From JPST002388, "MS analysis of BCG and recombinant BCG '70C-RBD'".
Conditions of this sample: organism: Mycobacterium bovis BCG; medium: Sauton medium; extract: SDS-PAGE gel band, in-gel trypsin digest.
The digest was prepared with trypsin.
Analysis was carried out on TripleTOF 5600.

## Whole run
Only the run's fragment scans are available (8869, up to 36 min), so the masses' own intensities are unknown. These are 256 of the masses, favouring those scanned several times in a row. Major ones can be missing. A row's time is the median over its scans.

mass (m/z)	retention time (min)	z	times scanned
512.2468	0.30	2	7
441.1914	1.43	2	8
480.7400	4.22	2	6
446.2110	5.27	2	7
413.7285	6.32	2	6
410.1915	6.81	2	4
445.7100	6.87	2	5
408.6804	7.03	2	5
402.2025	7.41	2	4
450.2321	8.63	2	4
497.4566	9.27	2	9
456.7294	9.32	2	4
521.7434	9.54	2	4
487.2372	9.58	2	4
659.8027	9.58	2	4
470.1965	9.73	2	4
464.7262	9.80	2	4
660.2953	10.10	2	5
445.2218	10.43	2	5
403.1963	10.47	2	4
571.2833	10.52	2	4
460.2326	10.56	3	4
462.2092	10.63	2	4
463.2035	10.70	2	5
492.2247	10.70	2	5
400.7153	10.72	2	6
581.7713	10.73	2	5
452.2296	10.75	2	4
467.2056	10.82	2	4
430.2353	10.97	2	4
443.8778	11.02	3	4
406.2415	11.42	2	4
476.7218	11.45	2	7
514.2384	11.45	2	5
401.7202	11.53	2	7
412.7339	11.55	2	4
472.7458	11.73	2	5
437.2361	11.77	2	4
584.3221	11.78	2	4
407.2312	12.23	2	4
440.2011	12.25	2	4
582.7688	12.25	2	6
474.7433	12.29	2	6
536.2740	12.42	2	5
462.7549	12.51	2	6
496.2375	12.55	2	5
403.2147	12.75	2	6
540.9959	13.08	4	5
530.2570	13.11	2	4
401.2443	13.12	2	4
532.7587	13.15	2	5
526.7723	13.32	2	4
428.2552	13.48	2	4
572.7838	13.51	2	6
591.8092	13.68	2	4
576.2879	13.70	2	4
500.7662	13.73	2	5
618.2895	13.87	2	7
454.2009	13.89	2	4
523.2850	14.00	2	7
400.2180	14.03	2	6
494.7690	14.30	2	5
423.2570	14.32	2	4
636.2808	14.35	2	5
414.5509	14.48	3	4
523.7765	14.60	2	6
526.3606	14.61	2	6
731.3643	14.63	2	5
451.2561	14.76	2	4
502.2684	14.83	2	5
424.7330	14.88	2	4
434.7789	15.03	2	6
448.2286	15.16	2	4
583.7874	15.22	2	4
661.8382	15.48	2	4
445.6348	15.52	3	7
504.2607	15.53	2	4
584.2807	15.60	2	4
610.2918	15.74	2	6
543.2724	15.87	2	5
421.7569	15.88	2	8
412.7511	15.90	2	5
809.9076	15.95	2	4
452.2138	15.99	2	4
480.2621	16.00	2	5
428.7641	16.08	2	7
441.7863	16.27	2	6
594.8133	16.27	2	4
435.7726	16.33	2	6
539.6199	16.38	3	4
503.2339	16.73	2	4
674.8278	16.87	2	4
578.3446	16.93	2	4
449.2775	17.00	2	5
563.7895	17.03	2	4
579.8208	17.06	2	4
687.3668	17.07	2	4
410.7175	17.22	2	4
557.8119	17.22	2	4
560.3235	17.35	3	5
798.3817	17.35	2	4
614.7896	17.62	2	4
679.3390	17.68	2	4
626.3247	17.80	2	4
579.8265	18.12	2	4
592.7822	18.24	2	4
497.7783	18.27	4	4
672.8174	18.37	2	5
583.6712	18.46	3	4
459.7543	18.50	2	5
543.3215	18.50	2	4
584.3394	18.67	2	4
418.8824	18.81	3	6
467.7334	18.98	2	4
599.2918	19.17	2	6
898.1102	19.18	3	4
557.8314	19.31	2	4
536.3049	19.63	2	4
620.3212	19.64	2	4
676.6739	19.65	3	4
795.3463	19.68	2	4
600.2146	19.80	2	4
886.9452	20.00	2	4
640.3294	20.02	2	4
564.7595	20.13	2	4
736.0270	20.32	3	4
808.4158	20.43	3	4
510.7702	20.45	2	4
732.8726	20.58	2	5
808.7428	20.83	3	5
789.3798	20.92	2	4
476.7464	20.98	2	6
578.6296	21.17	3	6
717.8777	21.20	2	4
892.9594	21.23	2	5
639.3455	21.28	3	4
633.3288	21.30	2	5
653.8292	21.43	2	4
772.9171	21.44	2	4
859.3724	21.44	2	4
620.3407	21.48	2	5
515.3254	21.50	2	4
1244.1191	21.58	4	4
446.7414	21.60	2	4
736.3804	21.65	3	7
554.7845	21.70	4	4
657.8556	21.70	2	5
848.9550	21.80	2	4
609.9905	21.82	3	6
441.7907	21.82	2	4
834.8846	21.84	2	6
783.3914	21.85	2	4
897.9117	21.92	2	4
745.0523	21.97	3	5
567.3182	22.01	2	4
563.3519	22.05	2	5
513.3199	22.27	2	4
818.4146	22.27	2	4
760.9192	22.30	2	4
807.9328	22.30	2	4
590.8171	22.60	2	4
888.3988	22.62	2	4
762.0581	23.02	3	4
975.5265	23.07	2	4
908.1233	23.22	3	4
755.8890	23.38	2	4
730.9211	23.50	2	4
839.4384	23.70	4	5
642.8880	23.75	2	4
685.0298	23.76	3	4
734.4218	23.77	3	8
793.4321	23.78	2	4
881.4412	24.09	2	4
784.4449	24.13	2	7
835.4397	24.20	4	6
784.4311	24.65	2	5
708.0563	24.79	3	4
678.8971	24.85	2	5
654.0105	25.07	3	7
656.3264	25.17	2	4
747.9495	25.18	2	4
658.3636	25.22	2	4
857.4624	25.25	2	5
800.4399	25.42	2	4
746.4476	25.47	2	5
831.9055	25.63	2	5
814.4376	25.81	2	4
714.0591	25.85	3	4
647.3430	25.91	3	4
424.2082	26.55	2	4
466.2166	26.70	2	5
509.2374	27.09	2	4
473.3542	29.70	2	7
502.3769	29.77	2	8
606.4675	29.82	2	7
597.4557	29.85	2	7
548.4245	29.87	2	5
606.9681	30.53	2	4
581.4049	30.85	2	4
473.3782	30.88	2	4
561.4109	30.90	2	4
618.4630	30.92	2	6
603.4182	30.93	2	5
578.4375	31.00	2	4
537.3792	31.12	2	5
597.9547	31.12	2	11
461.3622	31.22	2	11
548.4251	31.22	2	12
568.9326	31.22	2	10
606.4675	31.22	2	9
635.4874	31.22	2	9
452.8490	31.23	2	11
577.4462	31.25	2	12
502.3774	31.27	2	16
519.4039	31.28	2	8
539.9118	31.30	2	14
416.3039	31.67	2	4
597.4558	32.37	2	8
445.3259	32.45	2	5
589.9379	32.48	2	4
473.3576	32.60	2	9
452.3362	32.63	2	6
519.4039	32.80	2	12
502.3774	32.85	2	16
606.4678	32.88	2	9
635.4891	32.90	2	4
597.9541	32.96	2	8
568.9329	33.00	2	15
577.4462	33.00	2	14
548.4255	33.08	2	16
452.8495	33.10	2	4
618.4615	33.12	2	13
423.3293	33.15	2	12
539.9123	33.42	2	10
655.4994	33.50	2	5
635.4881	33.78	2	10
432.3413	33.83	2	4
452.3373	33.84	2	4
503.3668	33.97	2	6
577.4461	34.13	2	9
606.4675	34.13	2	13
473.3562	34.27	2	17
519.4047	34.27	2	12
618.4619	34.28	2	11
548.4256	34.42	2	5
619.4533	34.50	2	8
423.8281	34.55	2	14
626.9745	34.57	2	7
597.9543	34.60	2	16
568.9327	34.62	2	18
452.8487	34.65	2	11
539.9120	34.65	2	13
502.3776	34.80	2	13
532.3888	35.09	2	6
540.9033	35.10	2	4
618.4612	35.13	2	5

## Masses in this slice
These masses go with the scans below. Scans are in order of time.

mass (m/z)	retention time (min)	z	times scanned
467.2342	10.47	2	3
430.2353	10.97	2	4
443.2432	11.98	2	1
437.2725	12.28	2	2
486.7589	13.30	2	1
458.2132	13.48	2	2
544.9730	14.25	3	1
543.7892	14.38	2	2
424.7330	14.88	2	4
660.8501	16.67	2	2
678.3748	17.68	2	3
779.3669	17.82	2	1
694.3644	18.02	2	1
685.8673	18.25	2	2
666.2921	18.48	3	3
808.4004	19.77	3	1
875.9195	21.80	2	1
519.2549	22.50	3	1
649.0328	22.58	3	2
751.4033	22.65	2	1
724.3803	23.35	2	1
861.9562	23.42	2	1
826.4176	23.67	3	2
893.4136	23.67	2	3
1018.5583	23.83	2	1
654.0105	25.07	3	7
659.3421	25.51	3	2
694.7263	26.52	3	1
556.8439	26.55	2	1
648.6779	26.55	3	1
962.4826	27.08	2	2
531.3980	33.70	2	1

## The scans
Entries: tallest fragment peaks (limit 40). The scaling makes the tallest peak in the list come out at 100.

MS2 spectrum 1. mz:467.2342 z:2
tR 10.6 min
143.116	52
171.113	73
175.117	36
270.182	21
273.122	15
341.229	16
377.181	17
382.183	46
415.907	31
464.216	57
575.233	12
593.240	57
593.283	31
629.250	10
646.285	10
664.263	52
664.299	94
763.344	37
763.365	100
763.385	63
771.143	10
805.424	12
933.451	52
Matched peaks: 763.365: y7 | 664.299: y6 | 171.113: b2 | 464.216: y4 | 143.116: a2 | 382.183: y7^2 | 175.117: y1 | 270.182: b3 | 377.181: y3 | 273.122: y2-NH3 | 575.233: y5-H2O | 646.285: y6-H2O
Candidates:
* AVVAESSDR, high

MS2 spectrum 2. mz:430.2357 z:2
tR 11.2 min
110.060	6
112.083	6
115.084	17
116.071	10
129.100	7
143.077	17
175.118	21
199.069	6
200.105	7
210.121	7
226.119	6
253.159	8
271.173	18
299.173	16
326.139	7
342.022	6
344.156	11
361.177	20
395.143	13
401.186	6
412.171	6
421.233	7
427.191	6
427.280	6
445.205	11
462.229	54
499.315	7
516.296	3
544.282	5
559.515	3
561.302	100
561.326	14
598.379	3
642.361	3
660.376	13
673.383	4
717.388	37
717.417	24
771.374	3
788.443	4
Matched peaks: 561.302: y5 | 462.229: y4 | 717.388: y7 | 175.118: y1 | 361.177: y3 | 299.173: b4 | 660.376: y6 | 344.156: y3-NH3 | 445.205: y4-NH3 | 200.105: b3 | 421.233: precursor-H2O^2 | 544.282: y5-NH3 | 642.361: y6-H2O
Candidates:
* AAGVVTGER, high

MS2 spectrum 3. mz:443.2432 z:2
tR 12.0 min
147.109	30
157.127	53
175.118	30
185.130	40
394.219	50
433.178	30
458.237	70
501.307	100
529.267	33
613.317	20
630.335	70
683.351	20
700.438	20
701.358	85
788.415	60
Matched peaks: 701.358: y7 | 458.237: y4 | 185.130: b2 | 529.267: y5 | 175.118: y1 | 683.351: y7-H2O
Candidates:
* ALATAPADR, high

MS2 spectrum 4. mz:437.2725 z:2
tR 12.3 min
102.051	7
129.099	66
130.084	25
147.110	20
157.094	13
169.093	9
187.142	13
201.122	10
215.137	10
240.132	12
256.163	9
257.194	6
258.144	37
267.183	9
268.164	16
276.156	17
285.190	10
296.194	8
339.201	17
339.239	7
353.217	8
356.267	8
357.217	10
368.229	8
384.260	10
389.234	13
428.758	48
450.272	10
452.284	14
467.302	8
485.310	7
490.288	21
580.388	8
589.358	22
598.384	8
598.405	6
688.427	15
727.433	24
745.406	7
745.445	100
Matched peaks: 745.445: y7 | 428.758: precursor-NH3^2 | 258.144: y2-H2O | 727.433: b7 | 589.358: y5 | 490.288: y4 | 147.110: y1 | 276.156: y2 | 268.164: b3-NH3 | 688.427: y6 | 389.234: y3 | 215.137: int(TL) | 384.260: b4 | 201.122: int(VT) | 285.190: b3 | 256.163: int(GVV) | 267.183: b3-H2O | 580.388: b6-H2O | 356.267: a4 | 598.384: b6 | 467.302: b5-H2O | 485.310: b5 | 257.194: a3
Candidates:
* KGVVTLEK, high

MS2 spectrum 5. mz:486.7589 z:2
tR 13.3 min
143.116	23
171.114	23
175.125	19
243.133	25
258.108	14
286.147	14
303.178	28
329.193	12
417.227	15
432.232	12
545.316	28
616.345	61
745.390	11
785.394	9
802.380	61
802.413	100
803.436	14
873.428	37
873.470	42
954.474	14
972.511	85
Matched peaks: 802.413: y8 | 972.511: precursor | 616.345: y6 | 303.178: y3 | 243.133: int(LE) | 171.114: b2 | 258.108: int(AGE) | 745.390: y7 | 785.394: y8-NH3
Candidates:
* VAGEALEGAR, high

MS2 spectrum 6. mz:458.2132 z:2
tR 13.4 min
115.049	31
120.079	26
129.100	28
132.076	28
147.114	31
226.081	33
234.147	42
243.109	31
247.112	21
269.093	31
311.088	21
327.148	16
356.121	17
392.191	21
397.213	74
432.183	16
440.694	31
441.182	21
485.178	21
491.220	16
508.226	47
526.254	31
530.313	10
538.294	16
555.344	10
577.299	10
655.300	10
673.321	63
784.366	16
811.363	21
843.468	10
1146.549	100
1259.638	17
Matched peaks: 397.213: y3 | 673.321: y5 | 234.147: y2 | 226.081: b2-NH3 | 147.114: y1 | 243.109: b2 | 526.254: y4 | 120.079: Imm-F | 392.191: y6-H2O^2 | 784.366: y6-NH3 | 655.300: y5-H2O
Candidates:
* NQFEYSK, high

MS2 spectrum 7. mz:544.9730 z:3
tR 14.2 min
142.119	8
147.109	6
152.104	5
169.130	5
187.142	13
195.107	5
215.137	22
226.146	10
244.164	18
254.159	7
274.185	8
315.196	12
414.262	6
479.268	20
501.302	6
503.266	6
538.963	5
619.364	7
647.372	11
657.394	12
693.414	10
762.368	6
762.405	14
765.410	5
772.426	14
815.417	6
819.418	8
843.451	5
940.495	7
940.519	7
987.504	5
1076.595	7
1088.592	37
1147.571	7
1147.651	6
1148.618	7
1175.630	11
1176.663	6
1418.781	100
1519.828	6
Matched peaks: 1418.781: y14 | 215.137: b2 | 244.164: y2 | 772.426: y8 | 187.142: a2 | 657.394: y7 | 693.414: b6 | 940.519: y10 | 501.302: y5 | 1519.828: y15 | 538.963: precursor-H2O^3 | 843.451: y9
Candidates:
* LTPRPQPADGVSVAPK, high

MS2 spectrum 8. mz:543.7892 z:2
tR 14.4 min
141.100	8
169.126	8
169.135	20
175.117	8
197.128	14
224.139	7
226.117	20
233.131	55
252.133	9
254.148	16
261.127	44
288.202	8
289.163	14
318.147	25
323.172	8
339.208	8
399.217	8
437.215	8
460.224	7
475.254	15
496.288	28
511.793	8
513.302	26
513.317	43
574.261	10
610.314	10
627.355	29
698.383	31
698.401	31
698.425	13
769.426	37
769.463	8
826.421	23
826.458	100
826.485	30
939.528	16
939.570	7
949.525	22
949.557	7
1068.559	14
Matched peaks: 826.458: y8 | 233.131: a2 | 261.127: b2 | 513.317: y4 | 769.426: y7 | 698.401: y6 | 627.355: y5 | 496.288: y4-NH3 | 318.147: b3 | 226.117: int(PQ) | 939.528: y9 | 254.148: b3-CH4SO | 197.128: b2-CH4SO | 574.261: b6 | 175.117: y1 | 288.202: y2 | 460.224: b5
Candidates:
* M[+15.9949]LGAANPQLR, high

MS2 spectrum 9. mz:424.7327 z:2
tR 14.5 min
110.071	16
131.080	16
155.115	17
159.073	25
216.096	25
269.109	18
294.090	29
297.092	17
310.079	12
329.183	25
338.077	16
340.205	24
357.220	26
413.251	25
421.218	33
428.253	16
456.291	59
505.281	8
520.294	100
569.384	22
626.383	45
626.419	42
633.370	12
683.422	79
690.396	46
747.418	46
Matched peaks: 520.294: y4 | 683.422: y7-CH4SO | 456.291: y4-CH4SO | 690.396: y6 | 747.418: y7 | 421.218: y3 | 159.073: b2 | 216.096: b3 | 329.183: b4 | 131.080: a2 | 428.253: b5 | 633.370: y5
Candidates:
* TGGLVM[+15.9949]VR, fairly high

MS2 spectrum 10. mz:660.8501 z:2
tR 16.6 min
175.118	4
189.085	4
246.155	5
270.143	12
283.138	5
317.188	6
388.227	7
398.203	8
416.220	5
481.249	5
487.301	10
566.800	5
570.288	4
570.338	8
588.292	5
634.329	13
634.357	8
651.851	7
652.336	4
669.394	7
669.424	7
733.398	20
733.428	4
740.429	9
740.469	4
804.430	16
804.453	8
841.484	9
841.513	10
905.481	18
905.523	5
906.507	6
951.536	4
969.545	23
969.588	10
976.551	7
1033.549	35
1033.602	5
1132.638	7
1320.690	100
Matched peaks: 1320.690: precursor | 1033.549: y11 | 969.545: y11-CH4SO | 733.398: y7 | 905.481: y9 | 804.430: y8 | 634.329: y6 | 270.143: b3-H2O | 487.301: y5 | 841.484: y9-CH4SO | 398.203: b5-H2O | 669.394: y7-CH4SO | 388.227: y4 | 651.851: precursor-H2O^2 | 317.188: y3 | 246.155: y2 | 566.800: y12^2 | 588.292: b7 | 175.118: y1 | 189.085: b2 | 652.336: precursor-NH3^2 | 570.288: b7-H2O
Candidates:
* TSVGATAVM[+15.9949]VAAAR, high

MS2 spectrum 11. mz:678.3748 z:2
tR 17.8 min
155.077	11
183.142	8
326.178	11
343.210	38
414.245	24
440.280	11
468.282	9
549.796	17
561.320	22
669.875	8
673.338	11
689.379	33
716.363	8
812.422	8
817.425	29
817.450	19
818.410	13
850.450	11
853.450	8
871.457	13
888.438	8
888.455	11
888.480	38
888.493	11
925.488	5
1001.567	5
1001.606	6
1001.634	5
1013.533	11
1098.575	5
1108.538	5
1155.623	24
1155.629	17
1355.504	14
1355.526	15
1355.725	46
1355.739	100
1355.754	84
Matched peaks: 1355.739: precursor | 343.210: y3 | 888.480: y8 | 689.379: y6 | 817.425: y7 | 414.245: y4 | 561.320: y5 | 549.796: y10^2 | 1155.629: y11 | 871.457: y8-NH3 | 1013.533: b10 | 326.178: y3-NH3 | 468.282: b5 | 925.488: b9-NH3 | 1001.567: y9
Candidates:
* VTGPIAQQFAPAR, high

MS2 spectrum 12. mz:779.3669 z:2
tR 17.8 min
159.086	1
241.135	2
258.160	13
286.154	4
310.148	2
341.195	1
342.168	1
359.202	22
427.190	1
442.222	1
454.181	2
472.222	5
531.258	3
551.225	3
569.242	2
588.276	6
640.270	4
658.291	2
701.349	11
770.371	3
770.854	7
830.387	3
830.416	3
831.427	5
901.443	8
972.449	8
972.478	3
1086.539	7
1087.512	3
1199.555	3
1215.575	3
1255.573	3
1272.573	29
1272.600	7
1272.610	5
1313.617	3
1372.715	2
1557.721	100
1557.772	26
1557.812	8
Matched peaks: 1272.573: y13 | 359.202: y3 | 258.160: a2 | 701.349: y7 | 901.443: y9 | 770.854: precursor-NH3^2 | 588.276: y6 | 472.222: b4 | 640.270: b6-NH3 | 286.154: b2 | 770.371: precursor-H2O^2 | 1199.555: b12 | 531.258: y5 | 972.478: y10 | 1215.575: y12 | 1255.573: y13-NH3 | 830.387: y8 | 569.242: b5-NH3 | 341.195: y3-H2O | 442.222: y9-H2O^2
Candidates:
* WVGENAAELGGDPSR, high

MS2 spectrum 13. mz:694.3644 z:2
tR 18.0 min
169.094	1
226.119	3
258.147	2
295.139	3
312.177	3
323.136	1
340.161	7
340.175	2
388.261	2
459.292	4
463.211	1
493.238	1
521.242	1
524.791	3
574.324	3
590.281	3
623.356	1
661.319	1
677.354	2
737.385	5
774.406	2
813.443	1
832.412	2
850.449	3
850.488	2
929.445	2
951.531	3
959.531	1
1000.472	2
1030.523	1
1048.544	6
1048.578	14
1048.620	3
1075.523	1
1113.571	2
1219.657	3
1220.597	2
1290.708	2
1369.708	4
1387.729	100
Matched peaks: 1387.729: precursor | 1048.578: y9 | 340.161: b4 | 737.385: y6 | 459.292: y4 | 1219.657: y11 | 226.119: b3 | 951.531: y8 | 574.324: y5 | 524.791: y9^2 | 1000.472: b10 | 1113.571: b11 | 388.261: y3 | 929.445: b9 | 258.147: y2-NH3 | 850.488: y7 | 169.094: b2 | 521.242: b6-NH3 | 323.136: b4-NH3
Candidates:
* PAGNPTLYDAIQK, high

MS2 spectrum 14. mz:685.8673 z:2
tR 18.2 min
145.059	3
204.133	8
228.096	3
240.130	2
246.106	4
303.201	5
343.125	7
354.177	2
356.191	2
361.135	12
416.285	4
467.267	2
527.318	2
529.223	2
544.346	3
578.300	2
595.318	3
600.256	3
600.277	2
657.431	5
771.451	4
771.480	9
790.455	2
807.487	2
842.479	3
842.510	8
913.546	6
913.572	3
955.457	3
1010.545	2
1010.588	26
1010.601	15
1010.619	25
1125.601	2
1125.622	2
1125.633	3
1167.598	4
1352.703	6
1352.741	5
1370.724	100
Matched peaks: 1370.724: precursor | 1010.601: y10 | 361.135: b4 | 771.480: y7 | 204.133: y2 | 842.510: y8 | 343.125: b4-H2O | 913.546: y9 | 303.201: y3 | 657.431: y6 | 1167.598: b12 | 246.106: b3 | 416.285: y4 | 145.059: b2 | 595.318: int(PAANLQ) | 544.346: y5 | 600.256: b7 | 228.096: b3-H2O | 955.457: b10 | 527.318: y5-NH3 | 1125.622: y11 | 354.177: int(PAAN) | 356.191: int(NLQ) | 529.223: b6
Candidates:
* SGTDPAANLQLVGK, high

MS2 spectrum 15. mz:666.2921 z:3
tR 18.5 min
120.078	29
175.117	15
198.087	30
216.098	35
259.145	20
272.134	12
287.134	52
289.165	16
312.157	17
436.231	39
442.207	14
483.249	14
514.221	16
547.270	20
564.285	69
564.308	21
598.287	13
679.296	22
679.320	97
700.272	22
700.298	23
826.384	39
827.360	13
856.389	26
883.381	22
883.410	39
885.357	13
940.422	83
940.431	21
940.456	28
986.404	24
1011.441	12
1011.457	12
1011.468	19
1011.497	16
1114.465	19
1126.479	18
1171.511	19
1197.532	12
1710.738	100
Matched peaks: 1710.738: y16 | 679.320: y5 | 564.285: y4 | 287.134: b4 | 883.410: y7 | 436.231: y3 | 826.384: y6 | 216.098: b3 | 198.087: b3-H2O | 120.078: Imm-F | 986.404: b11 | 700.298: y13^2 | 940.431: y8 | 547.270: y4-NH3 | 1114.465: b13 | 1011.468: y9 | 1126.479: y10 | 312.157: int(PVD) | 289.165: y2 | 175.117: y1 | 483.249: b6 | 442.207: y7^2 | 598.287: b7 | 272.134: y2-NH3 | 1197.532: y11
Candidates:
* GSAAPVDSN[+0.9840]ADAGGFDQFNR, fairly high

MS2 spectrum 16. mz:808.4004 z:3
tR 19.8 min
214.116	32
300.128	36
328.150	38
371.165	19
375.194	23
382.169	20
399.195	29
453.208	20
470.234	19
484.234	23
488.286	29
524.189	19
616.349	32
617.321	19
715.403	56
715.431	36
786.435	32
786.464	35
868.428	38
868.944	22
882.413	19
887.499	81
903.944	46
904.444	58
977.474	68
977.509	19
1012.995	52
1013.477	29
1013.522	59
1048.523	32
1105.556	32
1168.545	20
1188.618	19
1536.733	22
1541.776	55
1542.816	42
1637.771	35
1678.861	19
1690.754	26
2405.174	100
Matched peaks: 887.499: y8 | 977.474: y18^2 | 904.444: b18^2 | 715.403: y6 | 1541.776: y14 | 1012.995: y19^2 | 903.944: y17^2 | 868.428: y16^2 | 300.128: int(NNA) | 1637.771: b16 | 214.116: b2 | 1048.523: y20^2 | 616.349: y5 | 786.435: y7 | 1105.556: y21^2 | 399.195: b4 | 488.286: y4 | 1690.754: b17-H2O | 375.194: y3 | 382.169: b4-NH3 | 453.208: b5-NH3 | 371.165: int(NNAA) | 470.234: b5 | 882.413: b9 | 1678.861: y15
Candidates:
* VNNAAFAGHPEQGGWTAVQLAER, high

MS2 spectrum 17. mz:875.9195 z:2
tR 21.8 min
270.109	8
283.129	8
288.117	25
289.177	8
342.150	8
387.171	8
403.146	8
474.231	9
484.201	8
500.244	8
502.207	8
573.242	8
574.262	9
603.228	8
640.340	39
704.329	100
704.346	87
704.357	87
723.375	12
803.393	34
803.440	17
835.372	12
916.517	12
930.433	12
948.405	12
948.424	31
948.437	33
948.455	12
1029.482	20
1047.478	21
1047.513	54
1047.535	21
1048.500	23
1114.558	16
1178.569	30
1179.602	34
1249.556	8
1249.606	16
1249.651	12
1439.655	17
Matched peaks: 704.329: y6 | 803.393: y7 | 948.424: b9 | 1178.569: y10 | 288.117: int(SEA) | 1047.478: b10 | 1029.482: b10-H2O | 1439.655: b14-H2O | 1249.606: y11 | 484.201: b5-H2O | 502.207: b5 | 573.242: b6
Candidates:
* DVSEAAFDLVPNQAM[+15.9949]K, fairly high

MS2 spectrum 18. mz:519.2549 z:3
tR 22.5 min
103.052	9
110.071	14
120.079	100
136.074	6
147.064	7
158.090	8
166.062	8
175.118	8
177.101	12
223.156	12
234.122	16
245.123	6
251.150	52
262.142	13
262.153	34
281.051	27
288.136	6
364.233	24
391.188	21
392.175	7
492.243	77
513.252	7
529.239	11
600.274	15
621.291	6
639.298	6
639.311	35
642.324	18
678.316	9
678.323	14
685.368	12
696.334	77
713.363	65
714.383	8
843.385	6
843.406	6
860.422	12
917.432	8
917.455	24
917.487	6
Matched peaks: 120.079: Imm-F | 696.334: y6 | 492.243: y4 | 713.363: b6 | 251.150: b2 | 639.311: y5 | 262.153: y2 | 364.233: b3 | 917.455: b8 | 391.188: y3 | 642.324: b5 | 678.323: y6-H2O | 110.071: Imm-H | 223.156: a2 | 860.422: b7 | 685.368: a6 | 529.239: int(HLYD) | 158.090: y1-NH3 | 175.118: y1 | 513.252: precursor-H2O^3 | 136.074: Imm-Y | 843.406: y7 | 245.123: y2-NH3 | 621.291: y5-H2O
Candidates:
* IHLYDAFGFTESR, high

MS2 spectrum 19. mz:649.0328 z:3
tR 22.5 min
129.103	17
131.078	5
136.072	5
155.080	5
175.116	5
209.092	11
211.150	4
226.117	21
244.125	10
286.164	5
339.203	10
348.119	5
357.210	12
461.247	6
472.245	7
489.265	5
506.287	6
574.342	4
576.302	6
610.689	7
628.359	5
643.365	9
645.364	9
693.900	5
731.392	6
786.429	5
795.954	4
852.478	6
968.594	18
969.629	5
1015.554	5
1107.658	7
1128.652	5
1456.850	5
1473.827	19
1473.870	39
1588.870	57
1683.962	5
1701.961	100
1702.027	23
Matched peaks: 1701.961: y15 | 1588.870: y14 | 1473.870: y13 | 226.117: b2-H2O | 968.594: y9 | 357.210: b3 | 339.203: b3-H2O | 244.125: b2 | 645.364: y6 | 643.365: precursor-NH3^3 | 1107.658: y10-NH3 | 610.689: y16^3 | 472.245: b4 | 461.247: y4 | 175.116: y1 | 1683.962: y15-H2O | 1456.850: y13-NH3 | 489.265: b8^2 | 786.429: b14^2 | 574.342: y5
Candidates:
* DKLDSYVRPLLAISAQR, high

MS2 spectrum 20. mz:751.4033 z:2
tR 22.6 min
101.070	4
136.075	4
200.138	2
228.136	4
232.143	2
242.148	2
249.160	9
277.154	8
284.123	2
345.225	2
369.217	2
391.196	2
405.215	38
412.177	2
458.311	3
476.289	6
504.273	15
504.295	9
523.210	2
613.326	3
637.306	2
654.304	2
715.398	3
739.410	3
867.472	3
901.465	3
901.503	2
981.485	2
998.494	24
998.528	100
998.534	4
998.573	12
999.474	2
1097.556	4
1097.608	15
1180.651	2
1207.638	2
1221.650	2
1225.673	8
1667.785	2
Matched peaks: 998.528: y9 | 405.215: b3 | 1097.608: y10 | 504.273: b4 | 249.160: a2 | 277.154: b2 | 1225.673: y11 | 476.289: a4 | 101.070: Imm-Q | 136.075: Imm-Y | 228.136: int(QV) | 458.311: y4 | 613.326: y11^2 | 715.398: y6 | 901.465: y8 | 981.485: y9-NH3 | 232.143: y2 | 200.138: int(QV-CO) | 345.225: y3 | 1207.638: y11-H2O | 242.148: int(LQ) | 284.123: int(PGE)
Candidates:
* YLQVPGEQELLGR, high

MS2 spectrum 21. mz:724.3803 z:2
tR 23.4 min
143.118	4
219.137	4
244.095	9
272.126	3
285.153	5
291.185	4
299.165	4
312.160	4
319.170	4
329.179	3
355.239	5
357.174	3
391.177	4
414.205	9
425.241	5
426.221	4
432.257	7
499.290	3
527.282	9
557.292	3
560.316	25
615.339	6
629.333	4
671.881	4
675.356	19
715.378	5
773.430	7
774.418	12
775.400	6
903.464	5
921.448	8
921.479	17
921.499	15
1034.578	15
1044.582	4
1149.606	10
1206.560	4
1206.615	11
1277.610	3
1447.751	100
Matched peaks: 1447.751: precursor | 560.316: y6 | 921.479: y9 | 1034.578: y10 | 774.418: y8 | 1206.615: y12 | 1149.606: y11 | 244.095: int(AGD) | 527.282: b6 | 414.205: b5 | 432.257: y4 | 773.430: b8 | 903.464: y9-H2O | 715.378: precursor-H2O^2 | 143.118: a2 | 319.170: y3 | 499.290: a6 | 272.126: int(VDG)
Candidates:
* GLAGDLFVDGALGSR, high

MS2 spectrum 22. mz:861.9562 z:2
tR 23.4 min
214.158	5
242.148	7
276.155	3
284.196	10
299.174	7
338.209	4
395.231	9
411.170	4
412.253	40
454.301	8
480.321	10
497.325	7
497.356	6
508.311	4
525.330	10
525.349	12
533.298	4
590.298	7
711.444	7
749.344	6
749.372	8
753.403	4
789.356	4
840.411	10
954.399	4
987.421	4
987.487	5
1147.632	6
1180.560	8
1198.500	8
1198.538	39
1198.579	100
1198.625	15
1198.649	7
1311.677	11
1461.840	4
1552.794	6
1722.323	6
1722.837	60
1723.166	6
Matched peaks: 1198.579: y11 | 412.253: b4 | 525.349: b5 | 1311.677: y12 | 284.196: b3 | 840.411: y8 | 395.231: b4-NH3 | 1180.560: y11-H2O | 299.174: int(GLQ) | 1552.794: y14 | 987.487: y9 | 533.298: y5 | 508.311: b5-NH3 | 276.155: y2
Candidates:
* LGLQIPNFSYGTGVEK, high

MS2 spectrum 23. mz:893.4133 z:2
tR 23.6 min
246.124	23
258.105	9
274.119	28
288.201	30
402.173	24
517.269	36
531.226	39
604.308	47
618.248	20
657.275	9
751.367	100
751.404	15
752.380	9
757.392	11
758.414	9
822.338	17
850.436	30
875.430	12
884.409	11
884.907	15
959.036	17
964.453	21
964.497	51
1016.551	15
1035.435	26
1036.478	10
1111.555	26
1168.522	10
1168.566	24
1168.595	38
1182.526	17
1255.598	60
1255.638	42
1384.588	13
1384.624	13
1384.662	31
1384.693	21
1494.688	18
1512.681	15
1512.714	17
Matched peaks: 751.367: y7 | 1255.598: y12 | 964.497: y9 | 604.308: y6 | 531.226: b4 | 517.269: y5 | 1384.662: y13 | 850.436: y8 | 288.201: y2 | 274.119: b2 | 1111.555: y10 | 1035.435: b9 | 402.173: b3 | 1168.566: y11 | 246.124: a2 | 618.248: b5 | 1494.688: y14-H2O | 822.338: b7 | 1182.526: b10 | 1512.714: y14 | 884.907: precursor-NH3^2 | 884.409: precursor-H2O^2 | 258.105: int(QE) | 657.275: b6-H2O
Candidates:
* SWQESGFNVFSGGDLR, high

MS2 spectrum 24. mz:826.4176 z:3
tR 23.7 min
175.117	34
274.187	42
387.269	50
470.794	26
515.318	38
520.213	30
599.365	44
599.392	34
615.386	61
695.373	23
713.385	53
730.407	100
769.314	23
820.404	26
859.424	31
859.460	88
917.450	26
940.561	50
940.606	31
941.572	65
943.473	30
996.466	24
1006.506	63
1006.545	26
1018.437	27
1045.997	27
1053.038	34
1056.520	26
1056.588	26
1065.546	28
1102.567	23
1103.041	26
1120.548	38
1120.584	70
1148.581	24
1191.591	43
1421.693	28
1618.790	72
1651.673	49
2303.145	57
Matched peaks: 730.407: y6 | 859.460: y7 | 1618.790: b16 | 1006.506: y8 | 615.386: y5 | 2303.145: b22 | 713.385: b8 | 387.269: y3 | 1191.591: y10 | 274.187: y2 | 1120.548: y9 | 175.117: y1 | 1053.038: y19^2 | 943.473: b10 | 1421.693: y12 | 820.404: precursor-H2O^3 | 1102.567: y9-H2O | 695.373: b8-H2O
Candidates:
* ALSTPSGVTEITEANFEDEVIVR, high

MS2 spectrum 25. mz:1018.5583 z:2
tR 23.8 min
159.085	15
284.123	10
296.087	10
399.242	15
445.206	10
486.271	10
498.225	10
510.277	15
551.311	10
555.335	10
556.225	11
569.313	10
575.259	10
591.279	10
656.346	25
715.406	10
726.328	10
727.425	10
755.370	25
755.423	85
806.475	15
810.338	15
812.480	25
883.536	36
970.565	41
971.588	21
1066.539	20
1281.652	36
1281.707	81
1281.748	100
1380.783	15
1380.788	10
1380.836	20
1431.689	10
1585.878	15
Matched peaks: 755.423: b6 | 1281.707: y13 | 970.565: y10 | 883.536: y9 | 1281.652: b12 | 656.346: b5 | 812.480: y8 | 1066.539: b9 | 1380.783: y14 | 399.242: b3 | 510.277: b4-NH3
Candidates:
* LVWQEVPDVSAGPGEVLIK, fairly high

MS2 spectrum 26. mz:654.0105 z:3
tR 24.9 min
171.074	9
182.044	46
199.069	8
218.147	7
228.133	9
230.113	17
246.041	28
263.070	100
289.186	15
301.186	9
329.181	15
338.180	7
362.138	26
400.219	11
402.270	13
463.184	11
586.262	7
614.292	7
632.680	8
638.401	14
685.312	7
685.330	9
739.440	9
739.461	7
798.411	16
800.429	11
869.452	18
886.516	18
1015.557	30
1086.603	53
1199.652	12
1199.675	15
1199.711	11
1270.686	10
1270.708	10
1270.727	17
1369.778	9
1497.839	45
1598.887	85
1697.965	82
Matched peaks: 263.070: b2 | 1598.887: y16 | 1697.965: y17 | 1086.603: y10 | 1497.839: y15 | 1015.557: y9 | 362.138: b3 | 886.516: y8 | 230.113: int(TGA) | 289.186: y3 | 329.181: int(VTGA) | 1199.675: y11 | 638.401: y6 | 402.270: y4 | 463.184: b4 | 1270.708: y12 | 739.440: y7 | 228.133: int(GAV) | 1369.778: y13 | 199.069: b2-CH4SO | 632.680: precursor-CH4SO^3 | 218.147: y2 | 338.180: int(THV)
Candidates:
* DM[+15.9949]VTGAVALAEFTHVIAAK, high

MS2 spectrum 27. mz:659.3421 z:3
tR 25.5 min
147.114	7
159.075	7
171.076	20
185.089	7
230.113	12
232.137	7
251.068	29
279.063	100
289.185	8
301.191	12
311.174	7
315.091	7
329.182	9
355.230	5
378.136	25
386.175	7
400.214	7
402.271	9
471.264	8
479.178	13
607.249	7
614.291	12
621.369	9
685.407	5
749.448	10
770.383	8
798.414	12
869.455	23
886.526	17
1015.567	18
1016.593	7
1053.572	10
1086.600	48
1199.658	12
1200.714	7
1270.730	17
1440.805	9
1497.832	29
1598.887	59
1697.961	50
Compared with scan 26, this peptide measures about 15.99 Da heavier. Shared peaks include scan 26's y8, y9, y10, y11, y12, y15, y16 and y17. Moved by the same mass: scan 26's b2 to 279.063, b3 to 378.136, b4 to 479.178.
Matched peaks: 279.063: b2 | 1598.887: y16 | 1697.961: y17 | 1086.600: y10 | 1497.832: y15 | 251.068: a2 | 378.136: b3 | 1015.567: y9 | 1270.730: y12 | 886.526: y8 | 479.178: b4 | 230.113: int(TGA) | 1199.658: y11 | 402.271: y4 | 329.182: int(VTGA) | 621.369: y6-NH3 | 1440.805: y14 | 289.185: y3 | 147.114: y1 | 159.075: int(TG) | 607.249: b6 | 685.407: y13^2
Candidates:
* DM[+31.9898]VTGAVALAEFTHVIAAK, fairly high

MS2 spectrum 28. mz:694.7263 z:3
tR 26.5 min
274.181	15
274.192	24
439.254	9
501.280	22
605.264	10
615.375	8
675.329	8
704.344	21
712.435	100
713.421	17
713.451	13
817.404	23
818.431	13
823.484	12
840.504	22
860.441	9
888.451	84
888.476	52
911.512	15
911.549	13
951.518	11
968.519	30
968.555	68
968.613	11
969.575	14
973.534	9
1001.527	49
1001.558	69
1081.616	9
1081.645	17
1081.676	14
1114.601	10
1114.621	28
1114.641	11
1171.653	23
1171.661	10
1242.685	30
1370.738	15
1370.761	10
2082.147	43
Matched peaks: 712.435: y6 | 888.451: b8 | 968.555: y9 | 1001.527: b9 | 1242.685: b12 | 1114.621: b10 | 274.192: y2 | 817.404: b7 | 1171.653: b11 | 501.280: b9^2 | 840.504: y7 | 704.344: b6 | 1081.645: y10 | 1370.738: b13 | 911.549: y8 | 823.484: y7-NH3 | 951.518: y9-NH3 | 605.264: b5 | 439.254: int(PLID) | 615.375: y5
Candidates:
* AFRDDVLAILGAQPLIDVR, high

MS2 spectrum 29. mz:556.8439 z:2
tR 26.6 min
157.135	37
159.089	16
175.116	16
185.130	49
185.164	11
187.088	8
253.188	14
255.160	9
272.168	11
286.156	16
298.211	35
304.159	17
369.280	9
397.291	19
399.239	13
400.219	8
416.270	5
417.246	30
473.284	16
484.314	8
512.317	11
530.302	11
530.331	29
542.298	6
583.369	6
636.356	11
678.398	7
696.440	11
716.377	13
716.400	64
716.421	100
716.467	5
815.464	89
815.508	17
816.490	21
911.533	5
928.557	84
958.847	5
Matched peaks: 815.464: y6 | 928.557: y7 | 716.400: y5 | 185.130: b2 | 157.135: a2 | 298.211: b3 | 417.246: y3 | 530.331: y4 | 304.159: y2 | 159.089: Imm-W | 175.116: y1 | 286.156: y2-H2O | 399.239: y3-H2O | 512.317: y4-H2O | 696.440: b6 | 400.219: y3-NH3 | 542.298: int(WLLE) | 583.369: b5 | 911.533: y7-NH3
Candidates:
* ALLVWLLER, high

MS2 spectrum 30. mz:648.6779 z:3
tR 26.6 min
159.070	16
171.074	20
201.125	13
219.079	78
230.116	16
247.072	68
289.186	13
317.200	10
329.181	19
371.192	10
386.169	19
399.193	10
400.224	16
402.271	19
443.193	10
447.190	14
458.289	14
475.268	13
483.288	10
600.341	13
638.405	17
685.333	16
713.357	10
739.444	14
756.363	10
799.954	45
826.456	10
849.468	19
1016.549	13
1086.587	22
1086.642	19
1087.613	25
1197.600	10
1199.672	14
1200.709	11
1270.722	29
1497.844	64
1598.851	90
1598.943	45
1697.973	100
Relative to scan 26, the neutral mass is about 16.00 Da lighter. The peaks in common include scan 26's y4, y6, y7, y10, y11, y12, y15 and y17. Moved by the same mass: that scan's b2 to 247.072, b4 to 447.190.
Matched peaks: 1697.973: y17 | 219.079: a2 | 247.072: b2 | 1497.844: y15 | 799.954: y16^2 | 1270.722: y12 | 1086.587: y10 | 849.468: y17^2 | 329.181: int(VTGA) | 402.271: y4 | 638.405: y6 | 1199.672: y11 | 447.190: b4 | 739.444: y7 | 289.186: y3 | 201.125: y2-NH3 | 600.341: y11^2 | 713.357: b14-H2O^2
Candidates:
* DMVTGAVALAEFTHVIAAK, high

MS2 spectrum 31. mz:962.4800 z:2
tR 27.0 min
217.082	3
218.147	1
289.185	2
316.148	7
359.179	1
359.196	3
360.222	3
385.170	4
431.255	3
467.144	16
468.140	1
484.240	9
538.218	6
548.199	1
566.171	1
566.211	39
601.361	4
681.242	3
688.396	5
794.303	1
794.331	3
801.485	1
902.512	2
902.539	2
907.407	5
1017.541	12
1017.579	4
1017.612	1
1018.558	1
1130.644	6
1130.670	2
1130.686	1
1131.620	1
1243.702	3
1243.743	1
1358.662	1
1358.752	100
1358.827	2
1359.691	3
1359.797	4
Matched peaks: 1358.752: y14 | 566.211: b5 | 467.144: b4 | 1017.541: y11 | 316.148: b3 | 538.218: a5 | 1130.644: y12 | 907.407: b8 | 688.396: y8 | 601.361: y7 | 681.242: b6 | 360.222: y4 | 217.082: b2 | 794.331: b7 | 431.255: y5 | 902.539: y10 | 289.185: y3 | 801.485: y9 | 218.147: y2 | 1243.743: y13 | 548.199: b5-H2O
Candidates:
* SEVC[+47.9847]VDLLDTLSGLAAAAK, fairly high

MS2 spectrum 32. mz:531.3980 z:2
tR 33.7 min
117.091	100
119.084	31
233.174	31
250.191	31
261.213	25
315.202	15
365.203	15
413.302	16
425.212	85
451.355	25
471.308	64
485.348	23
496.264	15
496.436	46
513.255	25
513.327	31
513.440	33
Matched peaks: no assignments
Candidates: unassigned

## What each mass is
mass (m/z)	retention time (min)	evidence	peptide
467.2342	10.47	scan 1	AVVAESSDR
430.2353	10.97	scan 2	AAGVVTGER
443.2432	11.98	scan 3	ALATAPADR
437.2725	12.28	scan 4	KGVVTLEK
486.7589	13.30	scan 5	VAGEALEGAR
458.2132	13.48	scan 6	NQFEYSK
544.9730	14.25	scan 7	LTPRPQPADGVSVAPK
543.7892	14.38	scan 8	M[+15.9949]LGAANPQLR
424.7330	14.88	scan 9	TGGLVM[+15.9949]VR
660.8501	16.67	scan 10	TSVGATAVM[+15.9949]VAAAR
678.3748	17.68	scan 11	VTGPIAQQFAPAR
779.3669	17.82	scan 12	WVGENAAELGGDPSR
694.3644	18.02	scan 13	PAGNPTLYDAIQK
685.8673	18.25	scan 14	SGTDPAANLQLVGK
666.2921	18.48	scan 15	GSAAPVDSN[+0.9840]ADAGGFDQFNR
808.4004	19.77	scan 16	VNNAAFAGHPEQGGWTAVQLAER
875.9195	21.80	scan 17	DVSEAAFDLVPNQAM[+15.9949]K
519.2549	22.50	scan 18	IHLYDAFGFTESR
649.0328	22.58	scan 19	DKLDSYVRPLLAISAQR
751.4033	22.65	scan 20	YLQVPGEQELLGR
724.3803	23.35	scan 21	GLAGDLFVDGALGSR
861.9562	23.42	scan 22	LGLQIPNFSYGTGVEK
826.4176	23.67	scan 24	ALSTPSGVTEITEANFEDEVIVR
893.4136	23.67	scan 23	SWQESGFNVFSGGDLR
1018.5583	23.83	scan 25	LVWQEVPDVSAGPGEVLIK
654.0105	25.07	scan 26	DM[+15.9949]VTGAVALAEFTHVIAAK
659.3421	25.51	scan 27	DM[+31.9898]VTGAVALAEFTHVIAAK
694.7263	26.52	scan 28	AFRDDVLAILGAQPLIDVR
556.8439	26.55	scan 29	ALLVWLLER
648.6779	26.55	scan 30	DMVTGAVALAEFTHVIAAK
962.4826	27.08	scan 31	SEVC[+47.9847]VDLLDTLSGLAAAAK
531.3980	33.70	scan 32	not assigned